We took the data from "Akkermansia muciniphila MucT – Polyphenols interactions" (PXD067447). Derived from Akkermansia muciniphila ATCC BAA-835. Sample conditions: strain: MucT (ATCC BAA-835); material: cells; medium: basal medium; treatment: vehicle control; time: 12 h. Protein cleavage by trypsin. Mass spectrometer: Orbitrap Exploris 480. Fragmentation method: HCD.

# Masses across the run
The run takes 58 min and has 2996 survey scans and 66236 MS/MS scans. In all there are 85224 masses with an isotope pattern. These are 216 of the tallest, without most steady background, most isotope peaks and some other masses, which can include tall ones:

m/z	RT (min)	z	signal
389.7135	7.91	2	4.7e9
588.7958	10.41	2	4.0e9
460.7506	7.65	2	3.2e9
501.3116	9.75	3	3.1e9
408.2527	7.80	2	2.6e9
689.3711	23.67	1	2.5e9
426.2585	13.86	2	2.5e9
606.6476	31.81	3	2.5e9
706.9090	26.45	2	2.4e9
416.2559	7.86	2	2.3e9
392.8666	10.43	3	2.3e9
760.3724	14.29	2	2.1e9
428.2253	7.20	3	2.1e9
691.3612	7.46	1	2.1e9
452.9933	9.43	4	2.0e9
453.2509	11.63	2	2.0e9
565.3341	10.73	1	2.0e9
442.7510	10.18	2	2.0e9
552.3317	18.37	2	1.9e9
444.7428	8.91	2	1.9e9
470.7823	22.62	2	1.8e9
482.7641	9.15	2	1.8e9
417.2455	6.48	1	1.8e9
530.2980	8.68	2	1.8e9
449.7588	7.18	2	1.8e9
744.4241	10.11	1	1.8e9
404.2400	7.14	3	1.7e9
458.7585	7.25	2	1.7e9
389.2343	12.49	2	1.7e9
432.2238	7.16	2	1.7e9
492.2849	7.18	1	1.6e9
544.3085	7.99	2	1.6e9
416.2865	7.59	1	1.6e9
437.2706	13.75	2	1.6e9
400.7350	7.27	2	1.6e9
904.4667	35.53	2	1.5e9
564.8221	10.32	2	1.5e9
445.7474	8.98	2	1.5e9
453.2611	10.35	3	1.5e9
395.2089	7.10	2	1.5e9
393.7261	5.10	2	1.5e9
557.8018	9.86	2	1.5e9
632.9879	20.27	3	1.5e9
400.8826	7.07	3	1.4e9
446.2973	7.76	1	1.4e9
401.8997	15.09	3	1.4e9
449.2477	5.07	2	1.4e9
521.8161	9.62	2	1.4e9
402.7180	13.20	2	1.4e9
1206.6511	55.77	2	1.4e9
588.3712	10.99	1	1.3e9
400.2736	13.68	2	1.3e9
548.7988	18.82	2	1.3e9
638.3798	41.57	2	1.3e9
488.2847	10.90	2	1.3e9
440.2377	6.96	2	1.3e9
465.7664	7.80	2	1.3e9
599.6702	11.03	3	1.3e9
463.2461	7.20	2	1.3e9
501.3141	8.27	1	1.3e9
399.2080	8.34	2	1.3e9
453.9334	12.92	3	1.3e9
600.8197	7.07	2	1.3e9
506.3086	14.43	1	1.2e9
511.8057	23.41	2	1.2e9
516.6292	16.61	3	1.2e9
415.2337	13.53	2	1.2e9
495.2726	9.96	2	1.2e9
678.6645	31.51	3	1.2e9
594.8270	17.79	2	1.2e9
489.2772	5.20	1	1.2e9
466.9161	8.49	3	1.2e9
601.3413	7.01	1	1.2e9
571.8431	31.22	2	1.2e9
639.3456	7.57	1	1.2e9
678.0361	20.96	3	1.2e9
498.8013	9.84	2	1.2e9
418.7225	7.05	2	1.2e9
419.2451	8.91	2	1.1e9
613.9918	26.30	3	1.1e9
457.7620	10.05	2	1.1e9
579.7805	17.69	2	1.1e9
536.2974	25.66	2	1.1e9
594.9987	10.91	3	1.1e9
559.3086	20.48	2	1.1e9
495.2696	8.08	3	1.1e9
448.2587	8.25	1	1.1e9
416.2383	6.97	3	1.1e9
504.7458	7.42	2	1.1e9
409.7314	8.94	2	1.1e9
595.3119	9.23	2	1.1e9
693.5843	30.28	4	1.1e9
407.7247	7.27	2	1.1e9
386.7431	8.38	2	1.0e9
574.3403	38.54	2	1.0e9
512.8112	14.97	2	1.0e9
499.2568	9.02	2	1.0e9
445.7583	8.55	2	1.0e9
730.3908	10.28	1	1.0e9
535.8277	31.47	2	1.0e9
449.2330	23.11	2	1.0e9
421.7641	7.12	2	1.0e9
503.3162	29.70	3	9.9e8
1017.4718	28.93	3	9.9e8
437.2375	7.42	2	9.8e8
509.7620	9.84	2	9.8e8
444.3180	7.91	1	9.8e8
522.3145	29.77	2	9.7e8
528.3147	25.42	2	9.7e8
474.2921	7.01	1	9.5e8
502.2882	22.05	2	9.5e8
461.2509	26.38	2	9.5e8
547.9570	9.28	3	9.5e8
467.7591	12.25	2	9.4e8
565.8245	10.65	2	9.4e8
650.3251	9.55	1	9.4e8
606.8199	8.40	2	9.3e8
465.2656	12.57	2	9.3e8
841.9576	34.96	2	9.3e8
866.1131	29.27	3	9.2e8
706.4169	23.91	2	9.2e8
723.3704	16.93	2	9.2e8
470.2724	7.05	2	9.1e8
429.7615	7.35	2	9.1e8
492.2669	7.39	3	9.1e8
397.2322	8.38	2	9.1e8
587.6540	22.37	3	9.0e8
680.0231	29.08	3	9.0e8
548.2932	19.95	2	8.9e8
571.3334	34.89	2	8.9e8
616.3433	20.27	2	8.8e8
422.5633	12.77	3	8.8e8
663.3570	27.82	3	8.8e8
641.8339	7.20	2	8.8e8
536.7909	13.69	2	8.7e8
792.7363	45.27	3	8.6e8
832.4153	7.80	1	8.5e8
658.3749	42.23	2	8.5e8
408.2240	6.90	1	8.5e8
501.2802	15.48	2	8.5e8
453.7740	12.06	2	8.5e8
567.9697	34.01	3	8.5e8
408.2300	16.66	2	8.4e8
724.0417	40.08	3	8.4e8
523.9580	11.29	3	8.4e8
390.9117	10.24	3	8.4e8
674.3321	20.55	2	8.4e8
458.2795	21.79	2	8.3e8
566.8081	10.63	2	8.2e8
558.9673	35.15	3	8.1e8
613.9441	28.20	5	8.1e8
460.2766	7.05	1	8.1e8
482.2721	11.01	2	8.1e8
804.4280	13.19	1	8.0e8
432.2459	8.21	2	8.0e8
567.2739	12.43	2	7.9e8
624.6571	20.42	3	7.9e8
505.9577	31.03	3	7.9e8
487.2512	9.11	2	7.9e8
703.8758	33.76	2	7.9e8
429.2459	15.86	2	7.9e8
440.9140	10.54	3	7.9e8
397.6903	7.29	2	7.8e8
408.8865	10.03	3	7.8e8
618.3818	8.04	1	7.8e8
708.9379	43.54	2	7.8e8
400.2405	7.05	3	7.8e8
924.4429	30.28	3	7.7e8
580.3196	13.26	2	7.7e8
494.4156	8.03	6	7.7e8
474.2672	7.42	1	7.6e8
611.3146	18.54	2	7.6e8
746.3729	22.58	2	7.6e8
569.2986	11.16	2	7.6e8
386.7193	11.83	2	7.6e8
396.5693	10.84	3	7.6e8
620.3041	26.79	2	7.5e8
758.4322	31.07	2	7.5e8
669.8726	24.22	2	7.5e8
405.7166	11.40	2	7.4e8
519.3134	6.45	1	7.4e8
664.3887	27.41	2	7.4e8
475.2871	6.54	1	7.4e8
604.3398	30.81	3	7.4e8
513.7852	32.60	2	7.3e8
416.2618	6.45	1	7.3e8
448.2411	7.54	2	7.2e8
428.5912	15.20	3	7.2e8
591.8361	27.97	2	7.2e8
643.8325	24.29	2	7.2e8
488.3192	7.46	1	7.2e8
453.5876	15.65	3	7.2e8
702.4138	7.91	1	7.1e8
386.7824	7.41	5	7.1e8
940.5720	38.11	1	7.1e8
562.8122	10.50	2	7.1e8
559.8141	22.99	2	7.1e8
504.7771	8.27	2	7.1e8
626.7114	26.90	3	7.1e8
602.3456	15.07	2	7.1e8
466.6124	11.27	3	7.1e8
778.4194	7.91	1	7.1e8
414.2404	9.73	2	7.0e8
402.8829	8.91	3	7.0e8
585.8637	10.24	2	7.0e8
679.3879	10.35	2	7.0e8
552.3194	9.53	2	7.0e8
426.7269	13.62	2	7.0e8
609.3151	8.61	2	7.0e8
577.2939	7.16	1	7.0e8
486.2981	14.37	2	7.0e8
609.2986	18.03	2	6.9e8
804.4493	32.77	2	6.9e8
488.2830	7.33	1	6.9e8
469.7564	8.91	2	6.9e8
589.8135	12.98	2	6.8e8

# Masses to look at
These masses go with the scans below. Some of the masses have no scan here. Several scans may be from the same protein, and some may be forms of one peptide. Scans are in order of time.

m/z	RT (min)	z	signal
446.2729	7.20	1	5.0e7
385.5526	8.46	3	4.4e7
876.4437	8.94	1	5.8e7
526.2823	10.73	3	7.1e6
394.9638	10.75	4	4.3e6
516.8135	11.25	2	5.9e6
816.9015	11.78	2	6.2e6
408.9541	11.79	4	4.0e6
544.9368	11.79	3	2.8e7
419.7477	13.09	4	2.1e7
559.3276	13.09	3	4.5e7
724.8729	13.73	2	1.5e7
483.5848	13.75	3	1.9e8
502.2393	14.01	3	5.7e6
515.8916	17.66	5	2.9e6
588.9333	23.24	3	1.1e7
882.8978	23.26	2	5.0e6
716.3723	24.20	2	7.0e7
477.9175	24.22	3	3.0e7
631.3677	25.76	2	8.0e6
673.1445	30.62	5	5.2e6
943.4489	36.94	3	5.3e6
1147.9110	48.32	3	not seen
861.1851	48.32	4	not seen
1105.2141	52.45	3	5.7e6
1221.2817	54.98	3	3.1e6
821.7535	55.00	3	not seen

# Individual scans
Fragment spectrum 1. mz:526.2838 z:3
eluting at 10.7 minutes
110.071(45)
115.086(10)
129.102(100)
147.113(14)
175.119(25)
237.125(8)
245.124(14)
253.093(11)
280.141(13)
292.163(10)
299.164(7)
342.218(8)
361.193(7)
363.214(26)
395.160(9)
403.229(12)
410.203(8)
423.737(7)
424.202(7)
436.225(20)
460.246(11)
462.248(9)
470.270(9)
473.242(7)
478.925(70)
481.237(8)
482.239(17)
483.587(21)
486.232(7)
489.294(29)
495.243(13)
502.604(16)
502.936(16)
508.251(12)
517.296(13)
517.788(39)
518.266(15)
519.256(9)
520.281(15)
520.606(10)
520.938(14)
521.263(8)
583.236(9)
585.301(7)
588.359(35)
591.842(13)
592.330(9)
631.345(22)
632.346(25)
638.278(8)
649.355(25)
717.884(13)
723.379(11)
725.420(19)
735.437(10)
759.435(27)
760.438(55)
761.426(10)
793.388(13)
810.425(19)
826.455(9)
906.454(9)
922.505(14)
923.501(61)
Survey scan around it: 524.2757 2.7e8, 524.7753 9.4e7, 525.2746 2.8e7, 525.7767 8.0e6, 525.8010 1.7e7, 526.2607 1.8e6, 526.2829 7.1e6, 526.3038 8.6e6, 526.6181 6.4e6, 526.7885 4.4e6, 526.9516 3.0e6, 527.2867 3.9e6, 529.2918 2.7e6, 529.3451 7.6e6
Labelled peaks: 110.071 is immonium H | 115.086 is a2 | 129.102 is y1-H2O | 147.113 is y1 | 280.141 is b3 | 363.214 is y5 2+ | 478.925 is y11 3+ | 486.232 is b9-H2O 2+ | 489.294 is y3 | 495.243 is b9 2+ | 502.604 is y12 3+ | 502.936 is y12 3+ isotope | 520.281 is precursor-H2O 3+ | 520.606 is precursor-NH3 3+ | 520.938 is precursor-NH3 3+ isotope | 588.359 is y4 | 591.842 is y9 2+ | 649.355 is y10 2+ | 717.884 is y11 2+ | 725.420 is y5
Peptide call: AAHDKDLTHVWRK
P(correct): 99%
Source protein: Glycoside hydrolase family 57 (Amuc_1868, B2UN71)

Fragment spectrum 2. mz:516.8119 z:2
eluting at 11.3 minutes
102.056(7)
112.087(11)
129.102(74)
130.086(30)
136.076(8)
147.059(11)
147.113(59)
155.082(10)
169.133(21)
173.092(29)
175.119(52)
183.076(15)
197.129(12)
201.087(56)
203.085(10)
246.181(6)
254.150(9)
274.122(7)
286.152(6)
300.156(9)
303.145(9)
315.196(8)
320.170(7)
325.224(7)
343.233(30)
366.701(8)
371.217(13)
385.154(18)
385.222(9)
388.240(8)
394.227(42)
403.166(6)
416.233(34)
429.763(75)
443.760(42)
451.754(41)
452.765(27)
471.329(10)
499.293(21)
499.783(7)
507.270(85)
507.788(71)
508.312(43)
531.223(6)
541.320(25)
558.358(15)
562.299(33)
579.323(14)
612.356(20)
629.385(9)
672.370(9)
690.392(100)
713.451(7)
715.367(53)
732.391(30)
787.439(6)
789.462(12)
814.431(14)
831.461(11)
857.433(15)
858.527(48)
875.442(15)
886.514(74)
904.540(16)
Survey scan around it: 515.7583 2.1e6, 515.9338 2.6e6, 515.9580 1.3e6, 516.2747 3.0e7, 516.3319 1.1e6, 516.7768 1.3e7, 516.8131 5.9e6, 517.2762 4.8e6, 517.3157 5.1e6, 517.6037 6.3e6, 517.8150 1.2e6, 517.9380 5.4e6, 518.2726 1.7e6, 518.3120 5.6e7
Labelled peaks: 102.056 is immonium E | 112.087 is immonium R-NH3 | 129.102 is y1-H2O | 130.086 is y1-NH3 | 136.076 is immonium Y | 147.113 is y1 | 246.181 is y2 | 303.145 is b2-NH3 | 320.170 is b2 | 325.224 is y3-H2O | 343.233 is y3 | 385.222 is b6-H2O 2+ | 394.227 is b6 2+ | 443.760 is b7 2+ | 471.329 is y4 | 562.299 is b4 | 690.392 is b5 | 713.451 is y6 | 787.439 is b6 | 886.514 is b7
Peptide call: YRLEKPVK
P(correct): 98%
Source protein: Glycoside hydrolase family 57 (Amuc_1868, B2UN71)

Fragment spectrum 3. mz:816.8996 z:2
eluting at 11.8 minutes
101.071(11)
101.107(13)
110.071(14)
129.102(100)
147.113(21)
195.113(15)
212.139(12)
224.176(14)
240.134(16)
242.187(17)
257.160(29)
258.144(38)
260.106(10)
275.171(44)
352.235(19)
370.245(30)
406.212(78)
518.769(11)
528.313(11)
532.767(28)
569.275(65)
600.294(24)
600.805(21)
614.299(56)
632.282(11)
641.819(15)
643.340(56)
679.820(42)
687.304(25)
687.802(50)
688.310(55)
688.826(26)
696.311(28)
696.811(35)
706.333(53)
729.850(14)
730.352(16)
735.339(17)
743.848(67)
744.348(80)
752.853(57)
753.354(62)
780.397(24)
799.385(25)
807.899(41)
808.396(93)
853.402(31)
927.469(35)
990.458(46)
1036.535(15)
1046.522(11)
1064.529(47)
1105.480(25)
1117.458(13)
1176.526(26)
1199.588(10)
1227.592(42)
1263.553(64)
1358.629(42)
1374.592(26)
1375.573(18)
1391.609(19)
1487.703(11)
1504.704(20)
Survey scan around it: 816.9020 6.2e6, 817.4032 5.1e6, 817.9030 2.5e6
Labelled peaks: 101.071 is immonium Q | 101.107 is a1 | 110.071 is immonium H | 129.102 is y1-H2O | 147.113 is y1 | 224.176 is b2-H2O | 242.187 is b2 | 257.160 is y2-H2O | 258.144 is y2-NH3 | 260.106 is MQ internal | 275.171 is y2 | 352.235 is b3-H2O | 370.245 is b3 | 406.212 is y3 | 528.313 is b5 | 532.767 is b9 2+ | 569.275 is y4 | 614.299 is b10 2+ | 632.282 is y10 2+ | 643.340 is b6 | 679.820 is b11 2+ | 687.304 is y11-H2O 2+ | 687.802 is y11-NH3 2+ | 696.311 is y11 2+ | 696.811 is y11 2+ isotope | 706.333 is y5 | 735.339 is b12-NH3 2+ | 743.848 is b12 2+ | 744.348 is b12 2+ isotope | 752.853 is y12 2+ | 753.354 is y12 2+ isotope | 780.397 is b7 | 807.899 is precursor-H2O 2+ | 853.402 is y6 | 927.469 is b8 | 990.458 is y7 | 1036.535 is a9 | 1046.522 is b9-H2O | 1064.529 is b9 | 1105.480 is y8 | 1176.526 is y9 | 1199.588 is a10 | 1227.592 is b10 | 1263.553 is y10 | 1358.629 is b11 | 1374.592 is y11-NH3 | 1391.609 is y11 | 1504.704 is y12
Peptide call: KLQSADHFHYMQK
P(correct): 99%
Source protein: Glycoside hydrolase family 57 (Amuc_1868, B2UN71)

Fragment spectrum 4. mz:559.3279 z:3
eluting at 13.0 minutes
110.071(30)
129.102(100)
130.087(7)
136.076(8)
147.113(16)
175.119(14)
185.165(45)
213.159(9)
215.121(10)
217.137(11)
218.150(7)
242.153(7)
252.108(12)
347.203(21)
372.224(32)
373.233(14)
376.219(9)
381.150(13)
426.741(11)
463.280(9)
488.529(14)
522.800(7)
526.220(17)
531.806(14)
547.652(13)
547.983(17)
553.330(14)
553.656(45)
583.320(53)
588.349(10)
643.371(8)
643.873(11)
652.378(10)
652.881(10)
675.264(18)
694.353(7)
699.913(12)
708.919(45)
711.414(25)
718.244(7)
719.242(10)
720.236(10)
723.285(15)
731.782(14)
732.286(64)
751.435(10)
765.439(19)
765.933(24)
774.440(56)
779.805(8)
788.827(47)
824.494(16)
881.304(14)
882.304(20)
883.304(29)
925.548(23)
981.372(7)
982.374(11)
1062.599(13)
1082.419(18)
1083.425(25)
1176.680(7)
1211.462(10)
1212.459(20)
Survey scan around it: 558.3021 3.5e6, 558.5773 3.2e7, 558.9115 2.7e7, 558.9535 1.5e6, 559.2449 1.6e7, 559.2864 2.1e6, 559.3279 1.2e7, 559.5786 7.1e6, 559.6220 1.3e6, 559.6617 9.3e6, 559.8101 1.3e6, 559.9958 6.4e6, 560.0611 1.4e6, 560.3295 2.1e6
Labelled peaks: -
Peptide call: not identified

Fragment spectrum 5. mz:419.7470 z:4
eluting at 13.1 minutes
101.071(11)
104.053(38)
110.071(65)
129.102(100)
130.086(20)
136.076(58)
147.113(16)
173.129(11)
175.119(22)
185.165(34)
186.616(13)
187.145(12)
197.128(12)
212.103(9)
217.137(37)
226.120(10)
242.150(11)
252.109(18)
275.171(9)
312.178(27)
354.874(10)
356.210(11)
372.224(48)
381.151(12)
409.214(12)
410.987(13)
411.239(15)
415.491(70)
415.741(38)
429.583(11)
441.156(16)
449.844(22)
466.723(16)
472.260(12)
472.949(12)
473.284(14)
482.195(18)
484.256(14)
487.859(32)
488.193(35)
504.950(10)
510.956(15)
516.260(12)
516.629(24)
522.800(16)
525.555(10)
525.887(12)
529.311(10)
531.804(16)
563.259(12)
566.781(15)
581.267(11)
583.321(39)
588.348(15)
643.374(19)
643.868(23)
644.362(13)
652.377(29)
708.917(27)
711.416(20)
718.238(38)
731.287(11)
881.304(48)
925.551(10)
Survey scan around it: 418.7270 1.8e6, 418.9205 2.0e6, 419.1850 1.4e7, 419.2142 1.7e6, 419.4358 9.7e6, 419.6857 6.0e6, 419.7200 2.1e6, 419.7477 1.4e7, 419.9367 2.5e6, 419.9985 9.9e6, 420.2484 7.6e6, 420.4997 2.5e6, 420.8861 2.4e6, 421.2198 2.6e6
Labelled peaks: -
Peptide call: unidentified

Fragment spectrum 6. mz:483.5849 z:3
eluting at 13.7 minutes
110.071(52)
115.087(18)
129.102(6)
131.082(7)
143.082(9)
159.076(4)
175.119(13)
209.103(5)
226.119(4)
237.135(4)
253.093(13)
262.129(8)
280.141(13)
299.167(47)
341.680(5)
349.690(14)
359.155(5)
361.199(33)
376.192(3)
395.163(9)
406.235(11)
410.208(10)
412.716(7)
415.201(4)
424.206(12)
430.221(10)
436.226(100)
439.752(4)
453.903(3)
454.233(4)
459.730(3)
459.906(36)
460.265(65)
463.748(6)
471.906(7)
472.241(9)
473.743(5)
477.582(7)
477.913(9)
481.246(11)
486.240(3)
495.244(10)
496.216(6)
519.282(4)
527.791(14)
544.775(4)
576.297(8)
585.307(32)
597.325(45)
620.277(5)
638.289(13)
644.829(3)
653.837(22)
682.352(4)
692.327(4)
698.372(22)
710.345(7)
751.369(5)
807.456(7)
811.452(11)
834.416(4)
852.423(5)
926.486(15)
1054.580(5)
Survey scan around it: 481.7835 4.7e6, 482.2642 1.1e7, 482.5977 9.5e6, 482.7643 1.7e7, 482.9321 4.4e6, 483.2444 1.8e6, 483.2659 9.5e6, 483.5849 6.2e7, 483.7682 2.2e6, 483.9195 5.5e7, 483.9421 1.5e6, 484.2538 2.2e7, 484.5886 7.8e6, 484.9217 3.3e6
Relative to scan 1, the neutral mass is about 128.10 Da lighter. The peaks in common include that scan's b3 and b9 2+. Shifted by that mass, divided by the ion's charge: scan 1's y3 to 361.199 (y2 here), y4 to 460.265 (y3 here), y5 to 597.325 (y4 here), y5 2+ to 299.167 (y4 2+ here), y9 2+ to 527.791 (y8 2+ here).
Labelled peaks: 110.071 is immonium H | 115.087 is a2 | 143.082 is b2 | 175.119 is y1 | 209.103 is AH internal | 237.135 is HV internal | 253.093 is HD internal | 262.129 is b3-H2O | 280.141 is b3 | 299.167 is y4 2+ | 349.690 is y5 2+ | 359.155 is DKD internal | 361.199 is y2 | 376.192 is b7 2+ | 395.163 is b4 | 406.235 is y6 2+ | 436.226 is y10 3+ | 459.906 is y11 3+ | 460.265 is y3 | 463.748 is y7 2+ | 472.241 is DKDL internal | 477.582 is precursor-H2O 3+ | 477.913 is precursor-NH3 3+ | 486.240 is b9-H2O 2+ | 495.244 is b9 2+ | 496.216 is HDKD internal | 519.282 is y8-NH3 2+ | 527.791 is y8 2+ | 544.775 is b10 2+ | 576.297 is y9-H2O 2+ | 585.307 is y9 2+ | 597.325 is y4 | 620.277 is b6-H2O | 638.289 is b6 | 644.829 is y10-H2O 2+ | 653.837 is y10 2+ | 698.372 is y5 | 751.369 is b7 | 811.452 is y6 | 834.416 is b8-H2O | 852.423 is b8 | 926.486 is y7 | 1054.580 is y8
Peptide call: AAHDKDLTHVWR
P(correct): 99%
Source protein: Glycoside hydrolase family 57 (Amuc_1868, B2UN71)

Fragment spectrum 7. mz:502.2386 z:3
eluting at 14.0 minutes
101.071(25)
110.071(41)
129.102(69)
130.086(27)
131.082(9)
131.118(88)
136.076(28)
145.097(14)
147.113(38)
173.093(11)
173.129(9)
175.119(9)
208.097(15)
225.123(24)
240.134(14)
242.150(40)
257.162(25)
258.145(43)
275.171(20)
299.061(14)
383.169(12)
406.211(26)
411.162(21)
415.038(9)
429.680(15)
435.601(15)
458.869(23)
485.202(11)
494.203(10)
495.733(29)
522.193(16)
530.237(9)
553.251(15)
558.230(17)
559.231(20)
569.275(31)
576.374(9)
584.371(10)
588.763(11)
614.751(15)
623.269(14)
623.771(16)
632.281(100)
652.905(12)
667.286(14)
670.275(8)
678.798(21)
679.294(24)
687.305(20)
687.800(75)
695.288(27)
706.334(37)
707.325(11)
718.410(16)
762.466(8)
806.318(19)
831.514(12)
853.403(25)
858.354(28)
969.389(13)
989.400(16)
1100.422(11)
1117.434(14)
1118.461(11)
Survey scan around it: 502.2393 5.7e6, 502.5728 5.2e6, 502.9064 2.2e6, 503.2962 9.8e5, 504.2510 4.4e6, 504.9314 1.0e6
Relative to scan 3, the neutral mass is about 128.09 Da lighter. Recurring here: scan 3's y1, y2, y3, y4, y5, y6 and y10 2+. Shifted by that mass: that scan's b3 to 242.150 (b2 here).
Labelled peaks: 101.071 is immonium Q | 110.071 is immonium H | 129.102 is y1-H2O | 130.086 is y1-NH3 | 136.076 is immonium Y | 147.113 is y1 | 225.123 is b2-NH3 | 242.150 is b2 | 257.162 is y2-H2O | 258.145 is y2-NH3 | 275.171 is y2 | 406.211 is y3 | 411.162 is SADH internal | 495.733 is y7 2+ | 553.251 is y8 2+ | 569.275 is y4 | 588.763 is y9 2+ | 623.771 is y10-NH3 2+ | 632.281 is y10 2+ | 687.305 is y11-H2O 2+ | 687.800 is y11-NH3 2+ | 706.334 is y5 | 853.403 is y6
Peptide call: LQSADHFHYMQK
P(correct): 99%
Source protein: Glycoside hydrolase family 57 (Amuc_1868, B2UN71)

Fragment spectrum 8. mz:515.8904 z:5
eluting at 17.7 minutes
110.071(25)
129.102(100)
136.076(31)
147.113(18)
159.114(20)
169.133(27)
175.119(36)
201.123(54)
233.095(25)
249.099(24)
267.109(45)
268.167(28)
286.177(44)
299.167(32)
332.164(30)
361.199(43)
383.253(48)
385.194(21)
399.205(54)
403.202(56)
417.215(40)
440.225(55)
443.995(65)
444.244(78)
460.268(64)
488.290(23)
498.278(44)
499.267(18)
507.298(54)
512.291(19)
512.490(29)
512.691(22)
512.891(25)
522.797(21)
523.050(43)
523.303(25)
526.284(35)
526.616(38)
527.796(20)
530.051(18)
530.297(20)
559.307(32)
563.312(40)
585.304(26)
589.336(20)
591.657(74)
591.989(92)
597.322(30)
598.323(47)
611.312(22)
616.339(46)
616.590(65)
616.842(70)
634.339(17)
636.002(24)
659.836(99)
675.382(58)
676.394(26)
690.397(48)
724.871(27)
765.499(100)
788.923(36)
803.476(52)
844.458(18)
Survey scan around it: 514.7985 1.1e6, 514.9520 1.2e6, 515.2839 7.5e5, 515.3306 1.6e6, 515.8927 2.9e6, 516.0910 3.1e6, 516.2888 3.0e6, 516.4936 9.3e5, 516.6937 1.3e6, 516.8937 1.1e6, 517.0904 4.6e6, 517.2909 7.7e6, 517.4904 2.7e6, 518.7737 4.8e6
Relative to scan 6, the neutral mass is about 1126.68 Da heavier. Shared peaks include scan 6's y1, y2, y3, y4, y4 2+, y8 2+ and y9 2+.
Labelled peaks: 110.071 is immonium H | 136.076 is immonium Y | 175.119 is y1 | 299.167 is y4 2+ | 361.199 is y2 | 460.268 is y3 | 512.291 is precursor-H2O 5+ | 512.490 is precursor-NH3 5+ | 512.691 is precursor-NH3 5+ isotope | 512.891 is precursor-NH3 5+ 2nd isotope | 526.284 is y13 3+ | 526.616 is y13 3+ isotope | 527.796 is y8 2+ | 559.307 is y14 3+ | 585.304 is y9 2+ | 591.657 is y15 3+ | 591.989 is y15 3+ isotope | 597.322 is y4 | 675.382 is b5 | 724.871 is y12 2+ | 788.923 is y13 2+ | 803.476 is b6
Peptide call: IYRLEKPVKAAHDKDLTHVWR
P(correct): 99%
Source protein: Glycoside hydrolase family 57 (Amuc_1868, B2UN71)

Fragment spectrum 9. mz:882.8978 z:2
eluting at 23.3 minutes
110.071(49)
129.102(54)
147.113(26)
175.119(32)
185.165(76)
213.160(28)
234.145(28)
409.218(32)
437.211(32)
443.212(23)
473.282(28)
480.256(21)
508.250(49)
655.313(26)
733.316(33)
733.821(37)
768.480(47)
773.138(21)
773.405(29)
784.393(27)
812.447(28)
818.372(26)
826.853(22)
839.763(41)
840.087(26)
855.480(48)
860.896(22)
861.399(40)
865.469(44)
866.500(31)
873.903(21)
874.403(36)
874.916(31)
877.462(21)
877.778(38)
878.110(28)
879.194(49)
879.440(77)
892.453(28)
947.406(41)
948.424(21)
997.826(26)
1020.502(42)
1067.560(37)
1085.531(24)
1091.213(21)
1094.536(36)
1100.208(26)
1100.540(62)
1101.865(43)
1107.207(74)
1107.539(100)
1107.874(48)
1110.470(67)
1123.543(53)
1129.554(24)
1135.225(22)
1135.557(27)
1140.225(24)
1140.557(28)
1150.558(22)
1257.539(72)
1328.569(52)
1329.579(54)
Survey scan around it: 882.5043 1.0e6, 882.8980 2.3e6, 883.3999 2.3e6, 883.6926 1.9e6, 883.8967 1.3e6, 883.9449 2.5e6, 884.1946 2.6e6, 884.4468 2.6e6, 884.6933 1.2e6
Labelled peaks: 110.071 is immonium H | 175.119 is y1 | 409.218 is a4 | 437.211 is b4 | 473.282 is y4 | 480.256 is a5 | 508.250 is b5 | 655.313 is b6 | 733.316 is y12 2+ | 733.821 is y12 2+ isotope | 818.372 is b7 | 873.903 is precursor-H2O 2+ | 874.403 is precursor-H2O 2+ isotope | 947.406 is y8 | 1110.470 is y9 | 1257.539 is y10 | 1328.569 is y11 | 1329.579 is y11 isotope
Peptide call: IGEHAFYEDDDLNAR
P(correct): 99%
Source protein: Glycoside hydrolase family 57 (Amuc_1868, B2UN71)

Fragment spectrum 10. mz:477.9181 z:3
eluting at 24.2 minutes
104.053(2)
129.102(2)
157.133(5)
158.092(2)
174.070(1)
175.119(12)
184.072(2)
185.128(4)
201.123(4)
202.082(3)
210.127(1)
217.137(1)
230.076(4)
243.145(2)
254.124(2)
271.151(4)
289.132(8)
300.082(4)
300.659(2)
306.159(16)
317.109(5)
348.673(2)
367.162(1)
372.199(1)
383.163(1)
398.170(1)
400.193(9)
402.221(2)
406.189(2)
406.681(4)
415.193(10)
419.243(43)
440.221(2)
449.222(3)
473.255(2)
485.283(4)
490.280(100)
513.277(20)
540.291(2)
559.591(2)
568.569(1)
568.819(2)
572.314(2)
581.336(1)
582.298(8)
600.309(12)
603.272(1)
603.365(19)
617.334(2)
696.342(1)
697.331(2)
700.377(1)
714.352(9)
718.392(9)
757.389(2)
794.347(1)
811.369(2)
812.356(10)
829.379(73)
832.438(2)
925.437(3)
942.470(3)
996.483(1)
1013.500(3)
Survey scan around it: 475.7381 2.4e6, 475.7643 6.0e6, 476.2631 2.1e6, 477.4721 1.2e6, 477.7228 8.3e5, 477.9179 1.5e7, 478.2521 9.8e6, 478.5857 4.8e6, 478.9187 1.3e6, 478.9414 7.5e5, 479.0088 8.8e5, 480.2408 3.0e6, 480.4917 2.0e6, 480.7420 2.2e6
Labelled peaks: 104.053 is immonium M | 157.133 is LA-CO internal | 158.092 is y1-NH3 | 175.119 is y1 | 184.072 is SN-H2O internal | 185.128 is LA internal | 201.123 is LS internal | 202.082 is SN internal | 210.127 is y3 2+ | 230.076 is ND internal | 254.124 is b2-NH3 | 271.151 is b2 | 289.132 is y2-NH3 | 300.659 is b5 2+ | 306.159 is y2 | 317.109 is SND internal | 348.673 is b6-H2O 2+ | 372.199 is a3 | 383.163 is b3-NH3 | 400.193 is b3 | 402.221 is y3-NH3 | 406.189 is b7-H2O 2+ | 406.681 is b7-NH3 2+ | 415.193 is b7 2+ | 419.243 is y3 | 473.255 is y4-NH3 | 485.283 is a4 | 490.280 is y4 | 513.277 is b4 | 572.314 is a5 | 582.298 is b5-H2O | 600.309 is b5 | 603.365 is y5 | 696.342 is b6-H2O | 697.331 is b6-NH3 | 700.377 is y6-H2O | 714.352 is b6 | 718.392 is y6 | 811.369 is b7-H2O | 812.356 is b7-NH3 | 829.379 is b7 | 832.438 is y7 | 925.437 is b8-NH3 | 942.470 is b8 | 1013.500 is b9
Peptide call: NRELSNDLAIMR
P(correct): 99%
Source protein: Glycoside hydrolase family 57 (Amuc_1868, B2UN71)

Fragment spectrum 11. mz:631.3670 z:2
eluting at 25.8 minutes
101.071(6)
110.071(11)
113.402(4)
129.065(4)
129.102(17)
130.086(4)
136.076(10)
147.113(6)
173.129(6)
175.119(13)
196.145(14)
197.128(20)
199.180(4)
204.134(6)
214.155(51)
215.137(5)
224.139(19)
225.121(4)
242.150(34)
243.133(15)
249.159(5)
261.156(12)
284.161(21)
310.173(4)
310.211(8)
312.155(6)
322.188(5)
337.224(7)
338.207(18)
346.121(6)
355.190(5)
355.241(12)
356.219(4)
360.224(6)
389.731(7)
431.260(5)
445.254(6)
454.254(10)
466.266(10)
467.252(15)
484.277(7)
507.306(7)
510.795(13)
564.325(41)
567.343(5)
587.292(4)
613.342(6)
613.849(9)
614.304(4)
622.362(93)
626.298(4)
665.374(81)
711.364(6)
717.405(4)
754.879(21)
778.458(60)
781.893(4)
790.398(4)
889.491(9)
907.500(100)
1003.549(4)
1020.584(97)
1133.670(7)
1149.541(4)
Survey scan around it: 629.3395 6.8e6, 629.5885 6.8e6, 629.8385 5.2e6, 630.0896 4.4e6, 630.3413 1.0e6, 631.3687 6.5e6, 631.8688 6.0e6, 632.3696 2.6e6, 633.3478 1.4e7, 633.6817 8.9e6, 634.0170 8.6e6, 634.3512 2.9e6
Labelled peaks: 101.071 is a1 | 175.119 is y1 | 197.128 is LT-H2O internal | 214.155 is a2 | 215.137 is LT internal | 224.139 is b2-H2O | 225.121 is b2-NH3 | 242.150 is b2 | 243.133 is IE internal | 322.188 is y2 | 337.224 is b3-H2O | 338.207 is b3-NH3 | 356.219 is LIE internal | 389.731 is y7 2+ | 454.254 is y8 2+ | 466.266 is b4-H2O | 467.252 is b4-NH3 | 484.277 is b4 | 507.306 is y4 | 510.795 is y9 2+ | 564.325 is y5 | 567.343 is y10 2+ | 622.362 is precursor-H2O 2+ | 665.374 is y6 | 778.458 is y7 | 889.491 is y8-H2O | 907.500 is y8 | 1003.549 is y9-NH3 | 1020.584 is y9 | 1133.670 is y10
Peptide call: QLIELTGGKFR
P(correct): 99%
Source protein: Glycoside hydrolase family 57 (Amuc_1868, B2UN71)

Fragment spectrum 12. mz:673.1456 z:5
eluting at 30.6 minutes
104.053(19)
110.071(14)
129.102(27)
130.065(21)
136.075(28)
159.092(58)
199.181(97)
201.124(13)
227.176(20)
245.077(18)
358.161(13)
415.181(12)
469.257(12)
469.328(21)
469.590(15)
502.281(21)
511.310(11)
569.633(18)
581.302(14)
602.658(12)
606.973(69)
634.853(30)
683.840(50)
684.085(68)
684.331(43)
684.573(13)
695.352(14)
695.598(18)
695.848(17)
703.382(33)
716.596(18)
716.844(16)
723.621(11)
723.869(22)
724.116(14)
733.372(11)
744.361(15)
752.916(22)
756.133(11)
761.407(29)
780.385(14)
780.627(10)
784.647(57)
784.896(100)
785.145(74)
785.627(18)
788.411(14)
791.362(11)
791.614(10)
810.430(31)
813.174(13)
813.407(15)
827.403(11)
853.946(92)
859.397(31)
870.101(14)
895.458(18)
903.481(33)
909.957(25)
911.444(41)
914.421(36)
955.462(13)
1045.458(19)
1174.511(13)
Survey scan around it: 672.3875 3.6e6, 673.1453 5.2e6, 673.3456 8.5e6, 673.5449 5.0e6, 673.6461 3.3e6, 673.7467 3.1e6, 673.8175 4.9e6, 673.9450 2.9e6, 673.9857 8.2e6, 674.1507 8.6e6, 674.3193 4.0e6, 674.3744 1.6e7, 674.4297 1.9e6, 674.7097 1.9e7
Labelled peaks: -
Peptide call: unassigned

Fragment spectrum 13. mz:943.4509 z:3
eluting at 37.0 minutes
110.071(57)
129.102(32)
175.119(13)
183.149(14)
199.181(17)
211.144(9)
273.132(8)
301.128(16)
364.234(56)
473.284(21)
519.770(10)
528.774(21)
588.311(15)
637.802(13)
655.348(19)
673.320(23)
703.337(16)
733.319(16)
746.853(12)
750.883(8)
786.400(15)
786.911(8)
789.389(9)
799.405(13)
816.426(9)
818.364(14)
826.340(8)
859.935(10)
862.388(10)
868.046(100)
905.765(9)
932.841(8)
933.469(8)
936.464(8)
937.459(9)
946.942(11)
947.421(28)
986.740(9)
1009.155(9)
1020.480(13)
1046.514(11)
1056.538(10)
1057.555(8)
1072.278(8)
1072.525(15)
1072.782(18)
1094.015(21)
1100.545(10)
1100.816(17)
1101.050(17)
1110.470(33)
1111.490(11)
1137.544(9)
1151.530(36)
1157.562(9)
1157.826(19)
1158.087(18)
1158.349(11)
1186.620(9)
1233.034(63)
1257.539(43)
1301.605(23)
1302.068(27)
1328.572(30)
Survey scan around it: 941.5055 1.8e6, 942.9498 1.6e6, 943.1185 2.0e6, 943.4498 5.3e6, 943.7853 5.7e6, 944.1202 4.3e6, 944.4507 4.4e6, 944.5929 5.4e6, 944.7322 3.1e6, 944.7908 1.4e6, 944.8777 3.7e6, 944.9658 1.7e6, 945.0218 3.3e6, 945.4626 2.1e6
Against scan 9, the neutral mass is about 1063.55 Da heavier. Recurring here: scan 9's y1, y4, y8, y9, y10, y11 and y12 2+.
Labelled peaks: 110.071 is immonium H | 175.119 is y1 | 199.181 is a2 | 273.132 is HY-CO internal | 301.128 is HY internal | 364.234 is b3 | 473.284 is y4 | 588.311 is y5 | 703.337 is y6 | 733.319 is y12 2+ | 750.883 is b12 2+ | 786.400 is b13 2+ | 789.389 is b6 | 818.364 is y7 | 826.340 is y14 2+ | 859.935 is b14 2+ | 936.464 is b7 | 937.459 is precursor-H2O 3+ | 946.942 is y16 2+ | 947.421 is y8 | 1020.480 is y17 2+ | 1094.015 is y18 2+ | 1110.470 is y9 | 1151.530 is y19 2+ | 1257.539 is y10 | 1301.605 is y21 2+ | 1328.572 is y11
Peptide call: LIHYDFFKIGEHAFYEDDDLNAR
P(correct): 99%
Source protein: Glycoside hydrolase family 57 (Amuc_1868, B2UN71)

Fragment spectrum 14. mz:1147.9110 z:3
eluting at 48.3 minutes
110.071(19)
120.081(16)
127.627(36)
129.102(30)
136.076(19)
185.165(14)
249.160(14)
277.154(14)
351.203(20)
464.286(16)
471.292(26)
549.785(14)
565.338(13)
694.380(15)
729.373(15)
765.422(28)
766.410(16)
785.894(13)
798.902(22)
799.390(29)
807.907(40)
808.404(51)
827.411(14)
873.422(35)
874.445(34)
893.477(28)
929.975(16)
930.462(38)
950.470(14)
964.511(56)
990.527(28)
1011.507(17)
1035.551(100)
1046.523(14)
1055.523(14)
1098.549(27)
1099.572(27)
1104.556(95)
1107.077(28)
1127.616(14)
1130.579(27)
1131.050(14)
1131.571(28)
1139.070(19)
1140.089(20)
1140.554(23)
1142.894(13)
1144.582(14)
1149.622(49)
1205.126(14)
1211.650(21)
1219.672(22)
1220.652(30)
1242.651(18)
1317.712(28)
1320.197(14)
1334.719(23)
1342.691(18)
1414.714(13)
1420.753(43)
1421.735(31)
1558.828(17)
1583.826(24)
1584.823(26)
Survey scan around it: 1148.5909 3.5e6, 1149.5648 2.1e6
Labelled peaks: 110.071 is immonium H | 120.081 is immonium F | 129.102 is y1-H2O | 136.076 is immonium Y | 277.154 is y2-NH3 | 351.203 is y3 | 464.286 is y4 | 549.785 is b9 2+ | 565.338 is y5 | 694.380 is y6 | 765.422 is y7 | 798.902 is b14-H2O 2+ | 799.390 is b14-NH3 2+ | 807.907 is b14 2+ | 808.404 is b14 2+ isotope | 873.422 is b15 2+ | 893.477 is y8 | 929.975 is b16 2+ | 964.511 is y9 | 1011.507 is b17 2+ | 1035.551 is y10 | 1098.549 is b9 | 1211.650 is b10 | 1219.672 is y12 | 1342.691 is b11 | 1420.753 is y14 | 1583.826 is y15 | 1584.823 is y15 isotope
Peptide call: KLFHQETDVLMNTGMLYSNAIAAQAETLGFK
P(correct): 99%
Source protein: Glycoside hydrolase family 57 (Amuc_1868, B2UN71)

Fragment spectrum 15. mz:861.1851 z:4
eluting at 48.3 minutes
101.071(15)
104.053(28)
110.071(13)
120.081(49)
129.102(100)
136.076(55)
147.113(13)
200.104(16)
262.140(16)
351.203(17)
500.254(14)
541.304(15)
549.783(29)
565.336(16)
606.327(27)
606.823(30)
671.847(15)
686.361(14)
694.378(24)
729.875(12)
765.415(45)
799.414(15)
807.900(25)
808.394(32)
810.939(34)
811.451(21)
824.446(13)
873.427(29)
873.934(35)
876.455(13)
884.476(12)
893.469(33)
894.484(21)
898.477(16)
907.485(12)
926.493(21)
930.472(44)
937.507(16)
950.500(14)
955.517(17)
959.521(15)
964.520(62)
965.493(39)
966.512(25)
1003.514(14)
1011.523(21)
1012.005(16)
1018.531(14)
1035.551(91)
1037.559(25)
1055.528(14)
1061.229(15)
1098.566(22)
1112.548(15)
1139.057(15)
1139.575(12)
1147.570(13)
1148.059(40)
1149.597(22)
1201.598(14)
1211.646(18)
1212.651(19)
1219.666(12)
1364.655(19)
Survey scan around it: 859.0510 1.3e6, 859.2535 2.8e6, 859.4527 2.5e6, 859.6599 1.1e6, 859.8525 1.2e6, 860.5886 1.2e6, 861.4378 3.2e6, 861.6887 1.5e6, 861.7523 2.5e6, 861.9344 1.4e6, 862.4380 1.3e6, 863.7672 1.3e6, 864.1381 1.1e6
The same neutral mass as scan 14, in a different charge state and at about the same time. Recurring here: that scan's y3, y5, y6, y7, y8, y9, y10 and y12.
Labelled peaks: 101.071 is immonium Q | 104.053 is immonium M | 110.071 is immonium H | 120.081 is immonium F | 129.102 is y1-H2O | 136.076 is immonium Y | 147.113 is y1 | 200.104 is AQ internal | 351.203 is y3 | 500.254 is b8 2+ | 549.783 is b9 2+ | 565.336 is y5 | 606.327 is b10 2+ | 606.823 is b10 2+ isotope | 671.847 is b11 2+ | 694.378 is y6 | 765.415 is y7 | 807.900 is b14 2+ | 808.394 is b14 2+ isotope | 873.427 is b15 2+ | 873.934 is b15 2+ isotope | 876.455 is y8-NH3 | 884.476 is b7 | 893.469 is y8 | 964.520 is y9 | 1018.531 is y10-NH3 | 1035.551 is y10 | 1098.566 is b9 | 1139.057 is b20-NH3 2+ | 1147.570 is b20 2+ | 1211.646 is b10 | 1212.651 is b10 isotope | 1219.666 is y12
Peptide call: KLFHQETDVLMNTGMLYSNAIAAQAETLGFK
P(correct): 99%
Source protein: Glycoside hydrolase family 57 (Amuc_1868, B2UN71)

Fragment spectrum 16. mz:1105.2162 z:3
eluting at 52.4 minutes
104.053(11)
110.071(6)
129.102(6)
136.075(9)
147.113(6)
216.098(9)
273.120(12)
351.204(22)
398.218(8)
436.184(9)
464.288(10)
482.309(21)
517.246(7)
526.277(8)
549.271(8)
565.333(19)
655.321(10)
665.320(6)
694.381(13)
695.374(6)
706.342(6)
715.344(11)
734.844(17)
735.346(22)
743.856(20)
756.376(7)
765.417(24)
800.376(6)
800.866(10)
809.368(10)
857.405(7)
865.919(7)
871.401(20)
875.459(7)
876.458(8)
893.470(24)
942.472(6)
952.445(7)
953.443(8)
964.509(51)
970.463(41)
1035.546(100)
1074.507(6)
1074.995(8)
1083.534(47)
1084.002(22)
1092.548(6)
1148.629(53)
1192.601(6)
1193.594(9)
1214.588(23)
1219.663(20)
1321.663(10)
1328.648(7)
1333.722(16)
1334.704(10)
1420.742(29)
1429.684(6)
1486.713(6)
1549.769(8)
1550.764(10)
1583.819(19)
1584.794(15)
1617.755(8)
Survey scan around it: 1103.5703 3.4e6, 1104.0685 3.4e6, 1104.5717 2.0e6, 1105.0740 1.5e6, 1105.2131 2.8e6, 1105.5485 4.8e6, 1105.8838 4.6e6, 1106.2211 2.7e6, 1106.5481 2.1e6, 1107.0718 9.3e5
Against scan 14, this peptide measures about 128.08 Da lighter. Recurring here: that scan's y6, y7, y8, y9, y10, y12, y14 and y15. Moved by the same mass, divided by the ion's charge: that scan's b9 to 970.463 (b8 here), b11 to 1214.588 (b10 here), b14 2+ to 743.856 (b13 2+ here), b15 2+ to 809.368 (b14 2+ here), b16 2+ to 865.919 (b15 2+ here).
Labelled peaks: 104.053 is immonium M | 110.071 is immonium H | 129.102 is y1-H2O | 136.075 is immonium Y | 147.113 is y1 | 216.098 is NT internal | 273.120 is NTG internal | 351.204 is y3 | 398.218 is b3 | 436.184 is YSNA internal | 464.288 is y4 | 526.277 is b4 | 565.333 is y5 | 655.321 is b5 | 694.381 is y6 | 706.342 is b12-H2O 2+ | 715.344 is b12 2+ | 734.844 is b13-H2O 2+ | 735.346 is b13-NH3 2+ | 743.856 is b13 2+ | 756.376 is b6 | 765.417 is y7 | 800.376 is b14-H2O 2+ | 800.866 is b14-NH3 2+ | 809.368 is b14 2+ | 857.405 is b15-NH3 2+ | 865.919 is b15 2+ | 871.401 is b7 | 875.459 is y8-H2O | 876.458 is y8-NH3 | 893.470 is y8 | 942.472 is a8 | 952.445 is b8-H2O | 953.443 is b8-NH3 | 964.509 is y9 | 970.463 is b8 | 1035.546 is y10 | 1074.507 is b19-H2O 2+ | 1074.995 is b19-NH3 2+ | 1083.534 is b9 | 1148.629 is y11 | 1214.588 is b10 | 1219.663 is y12 | 1321.663 is y25-NH3 2+ | 1328.648 is b11 | 1333.722 is y13 | 1420.742 is y14 | 1429.684 is b12 | 1486.713 is b13 | 1583.819 is y15 | 1617.755 is b14
Peptide call: LFHQETDVLMNTGMLYSNAIAAQAETLGFK
P(correct): 99%
Source protein: Glycoside hydrolase family 57 (Amuc_1868, B2UN71)

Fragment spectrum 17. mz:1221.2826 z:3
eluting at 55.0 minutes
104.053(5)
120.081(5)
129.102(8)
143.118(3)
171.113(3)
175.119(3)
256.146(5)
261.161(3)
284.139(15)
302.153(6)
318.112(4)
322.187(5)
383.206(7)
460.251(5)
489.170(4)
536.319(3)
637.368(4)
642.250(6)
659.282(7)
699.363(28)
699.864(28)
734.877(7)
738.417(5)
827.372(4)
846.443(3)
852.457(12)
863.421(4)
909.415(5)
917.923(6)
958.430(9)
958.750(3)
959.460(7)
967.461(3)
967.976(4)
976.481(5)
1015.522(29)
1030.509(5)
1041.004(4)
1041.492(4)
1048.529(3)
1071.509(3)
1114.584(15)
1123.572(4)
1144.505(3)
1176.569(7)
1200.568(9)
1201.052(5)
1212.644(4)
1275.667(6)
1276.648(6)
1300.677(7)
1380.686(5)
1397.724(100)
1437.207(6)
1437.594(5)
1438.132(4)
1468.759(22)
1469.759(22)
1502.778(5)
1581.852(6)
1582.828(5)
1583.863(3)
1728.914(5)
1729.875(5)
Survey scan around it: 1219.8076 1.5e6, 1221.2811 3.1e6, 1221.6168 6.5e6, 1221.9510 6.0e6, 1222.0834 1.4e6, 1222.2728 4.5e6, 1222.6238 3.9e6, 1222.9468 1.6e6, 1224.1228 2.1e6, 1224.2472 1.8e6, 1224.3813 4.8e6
Labelled peaks: 104.053 is immonium M | 120.081 is immonium F | 143.118 is a2 | 171.113 is b2 | 175.119 is y1 | 261.161 is FL internal | 284.139 is b3-H2O | 302.153 is b3 | 318.112 is MAD internal | 322.187 is y2 | 383.206 is PWV internal | 536.319 is y4 | 637.368 is y5 | 642.250 is b7-NH3 | 659.282 is b7 | 699.363 is y11 2+ | 699.864 is y11 2+ isotope | 734.877 is y12 2+ | 738.417 is y6 | 827.372 is b9 | 852.457 is y7 | 909.415 is b18-NH3 2+ | 917.923 is b18 2+ | 967.461 is b19 2+ | 1015.522 is y8 | 1041.004 is b20 2+ | 1114.584 is y9 | 1300.677 is y10 | 1380.686 is y11-NH3 | 1397.724 is y11 | 1468.759 is y12 | 1469.759 is y12 isotope | 1581.852 is y13 | 1728.914 is y14
Peptide call: GIMADGNPAMLKGFTSNEVFLAPWVYNTTTIFR
P(correct): 99%
Source protein: Glycoside hydrolase family 57 (Amuc_1868, B2UN71)

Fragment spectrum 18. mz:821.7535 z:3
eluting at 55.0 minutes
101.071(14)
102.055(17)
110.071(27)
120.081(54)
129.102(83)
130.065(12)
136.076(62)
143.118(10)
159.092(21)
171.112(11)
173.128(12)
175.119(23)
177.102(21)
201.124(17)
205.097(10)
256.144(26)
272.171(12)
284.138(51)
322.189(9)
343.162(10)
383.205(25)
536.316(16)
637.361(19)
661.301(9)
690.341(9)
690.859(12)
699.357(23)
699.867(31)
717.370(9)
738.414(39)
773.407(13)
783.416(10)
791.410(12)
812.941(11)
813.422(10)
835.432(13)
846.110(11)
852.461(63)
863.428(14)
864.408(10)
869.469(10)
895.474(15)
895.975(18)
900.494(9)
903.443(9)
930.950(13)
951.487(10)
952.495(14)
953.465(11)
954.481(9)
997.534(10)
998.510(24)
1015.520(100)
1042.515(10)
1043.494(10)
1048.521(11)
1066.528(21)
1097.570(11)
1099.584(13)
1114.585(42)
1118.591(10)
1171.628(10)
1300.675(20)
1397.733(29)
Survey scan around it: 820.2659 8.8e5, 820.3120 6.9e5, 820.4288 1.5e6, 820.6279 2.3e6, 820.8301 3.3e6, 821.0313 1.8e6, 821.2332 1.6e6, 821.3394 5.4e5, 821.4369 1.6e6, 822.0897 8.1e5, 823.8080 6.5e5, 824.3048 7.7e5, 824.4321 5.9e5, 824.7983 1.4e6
Against scan 17, this peptide measures about 1198.59 Da lighter. The peaks in common include scan 17's y5, y6, y7, y8, y9, y10, y11 and y11 2+.
Labelled peaks: 102.055 is immonium E | 120.081 is immonium F | 136.076 is immonium Y | 159.092 is immonium W | 175.119 is y1 | 177.102 is a2 | 205.097 is b2 | 256.144 is PW-CO internal | 284.138 is PW internal | 322.189 is y2 | 343.162 is NEV internal | 383.205 is PWV internal | 536.316 is y4 | 637.361 is y5 | 690.859 is y11-NH3 2+ | 699.357 is y11 2+ | 738.414 is y6 | 791.410 is y13 2+ | 835.432 is y7-NH3 | 852.461 is y7 | 998.510 is y8-NH3 | 1015.520 is y8 | 1048.521 is b10-H2O | 1066.528 is b10 | 1097.570 is y9-NH3 | 1114.585 is y9 | 1300.675 is y10 | 1397.733 is y11
Peptide call: GFTSNEVFLAPWVYNTTTIFR
P(correct): 99%
Source protein: Glycoside hydrolase family 57 (Amuc_1868, B2UN71)

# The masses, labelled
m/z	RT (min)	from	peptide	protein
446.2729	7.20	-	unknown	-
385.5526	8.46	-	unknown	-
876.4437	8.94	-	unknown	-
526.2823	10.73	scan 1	AAHDKDLTHVWRK	Glycoside hydrolase family 57 (B2UN71)
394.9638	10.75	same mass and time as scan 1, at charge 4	AAHDKDLTHVWRK	Glycoside hydrolase family 57 (B2UN71)
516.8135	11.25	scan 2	YRLEKPVK	Glycoside hydrolase family 57 (B2UN71)
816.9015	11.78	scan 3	KLQSADHFHYMQK	Glycoside hydrolase family 57 (B2UN71)
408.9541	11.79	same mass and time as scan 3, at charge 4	KLQSADHFHYMQK	Glycoside hydrolase family 57 (B2UN71)
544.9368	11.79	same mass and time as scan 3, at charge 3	KLQSADHFHYMQK	Glycoside hydrolase family 57 (B2UN71)
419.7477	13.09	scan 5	unknown	-
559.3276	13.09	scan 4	unknown	-
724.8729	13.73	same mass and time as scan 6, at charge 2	AAHDKDLTHVWR	Glycoside hydrolase family 57 (B2UN71)
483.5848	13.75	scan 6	AAHDKDLTHVWR	Glycoside hydrolase family 57 (B2UN71)
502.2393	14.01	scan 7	LQSADHFHYMQK	Glycoside hydrolase family 57 (B2UN71)
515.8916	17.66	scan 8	IYRLEKPVKAAHDKDLTHVWR	Glycoside hydrolase family 57 (B2UN71)
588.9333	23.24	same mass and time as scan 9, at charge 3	IGEHAFYEDDDLNAR	Glycoside hydrolase family 57 (B2UN71)
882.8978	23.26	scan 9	IGEHAFYEDDDLNAR	Glycoside hydrolase family 57 (B2UN71)
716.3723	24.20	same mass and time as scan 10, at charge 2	NRELSNDLAIMR	Glycoside hydrolase family 57 (B2UN71)
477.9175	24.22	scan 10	NRELSNDLAIMR	Glycoside hydrolase family 57 (B2UN71)
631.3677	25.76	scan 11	QLIELTGGKFR	Glycoside hydrolase family 57 (B2UN71)
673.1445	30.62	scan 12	unknown	-
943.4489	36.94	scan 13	LIHYDFFKIGEHAFYEDDDLNAR	Glycoside hydrolase family 57 (B2UN71)
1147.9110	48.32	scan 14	KLFHQETDVLMNTGMLYSNAIAAQAETLGFK	Glycoside hydrolase family 57 (B2UN71)
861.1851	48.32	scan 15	KLFHQETDVLMNTGMLYSNAIAAQAETLGFK	Glycoside hydrolase family 57 (B2UN71)
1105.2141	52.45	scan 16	LFHQETDVLMNTGMLYSNAIAAQAETLGFK	Glycoside hydrolase family 57 (B2UN71)
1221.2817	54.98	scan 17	GIMADGNPAMLKGFTSNEVFLAPWVYNTTTIFR	Glycoside hydrolase family 57 (B2UN71)
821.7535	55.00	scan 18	GFTSNEVFLAPWVYNTTTIFR	Glycoside hydrolase family 57 (B2UN71)

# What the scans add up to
- Scans 1, 2, 3, 6, 7, 8, 9, 10, 11, 13, 14, 15, 16, 17 and 18: 14 peptides of Glycoside hydrolase family 57 (Amuc_1868, B2UN71). These scans cover residues 16-38, 57-67, 133-208 and 318-351 of its 395 residues.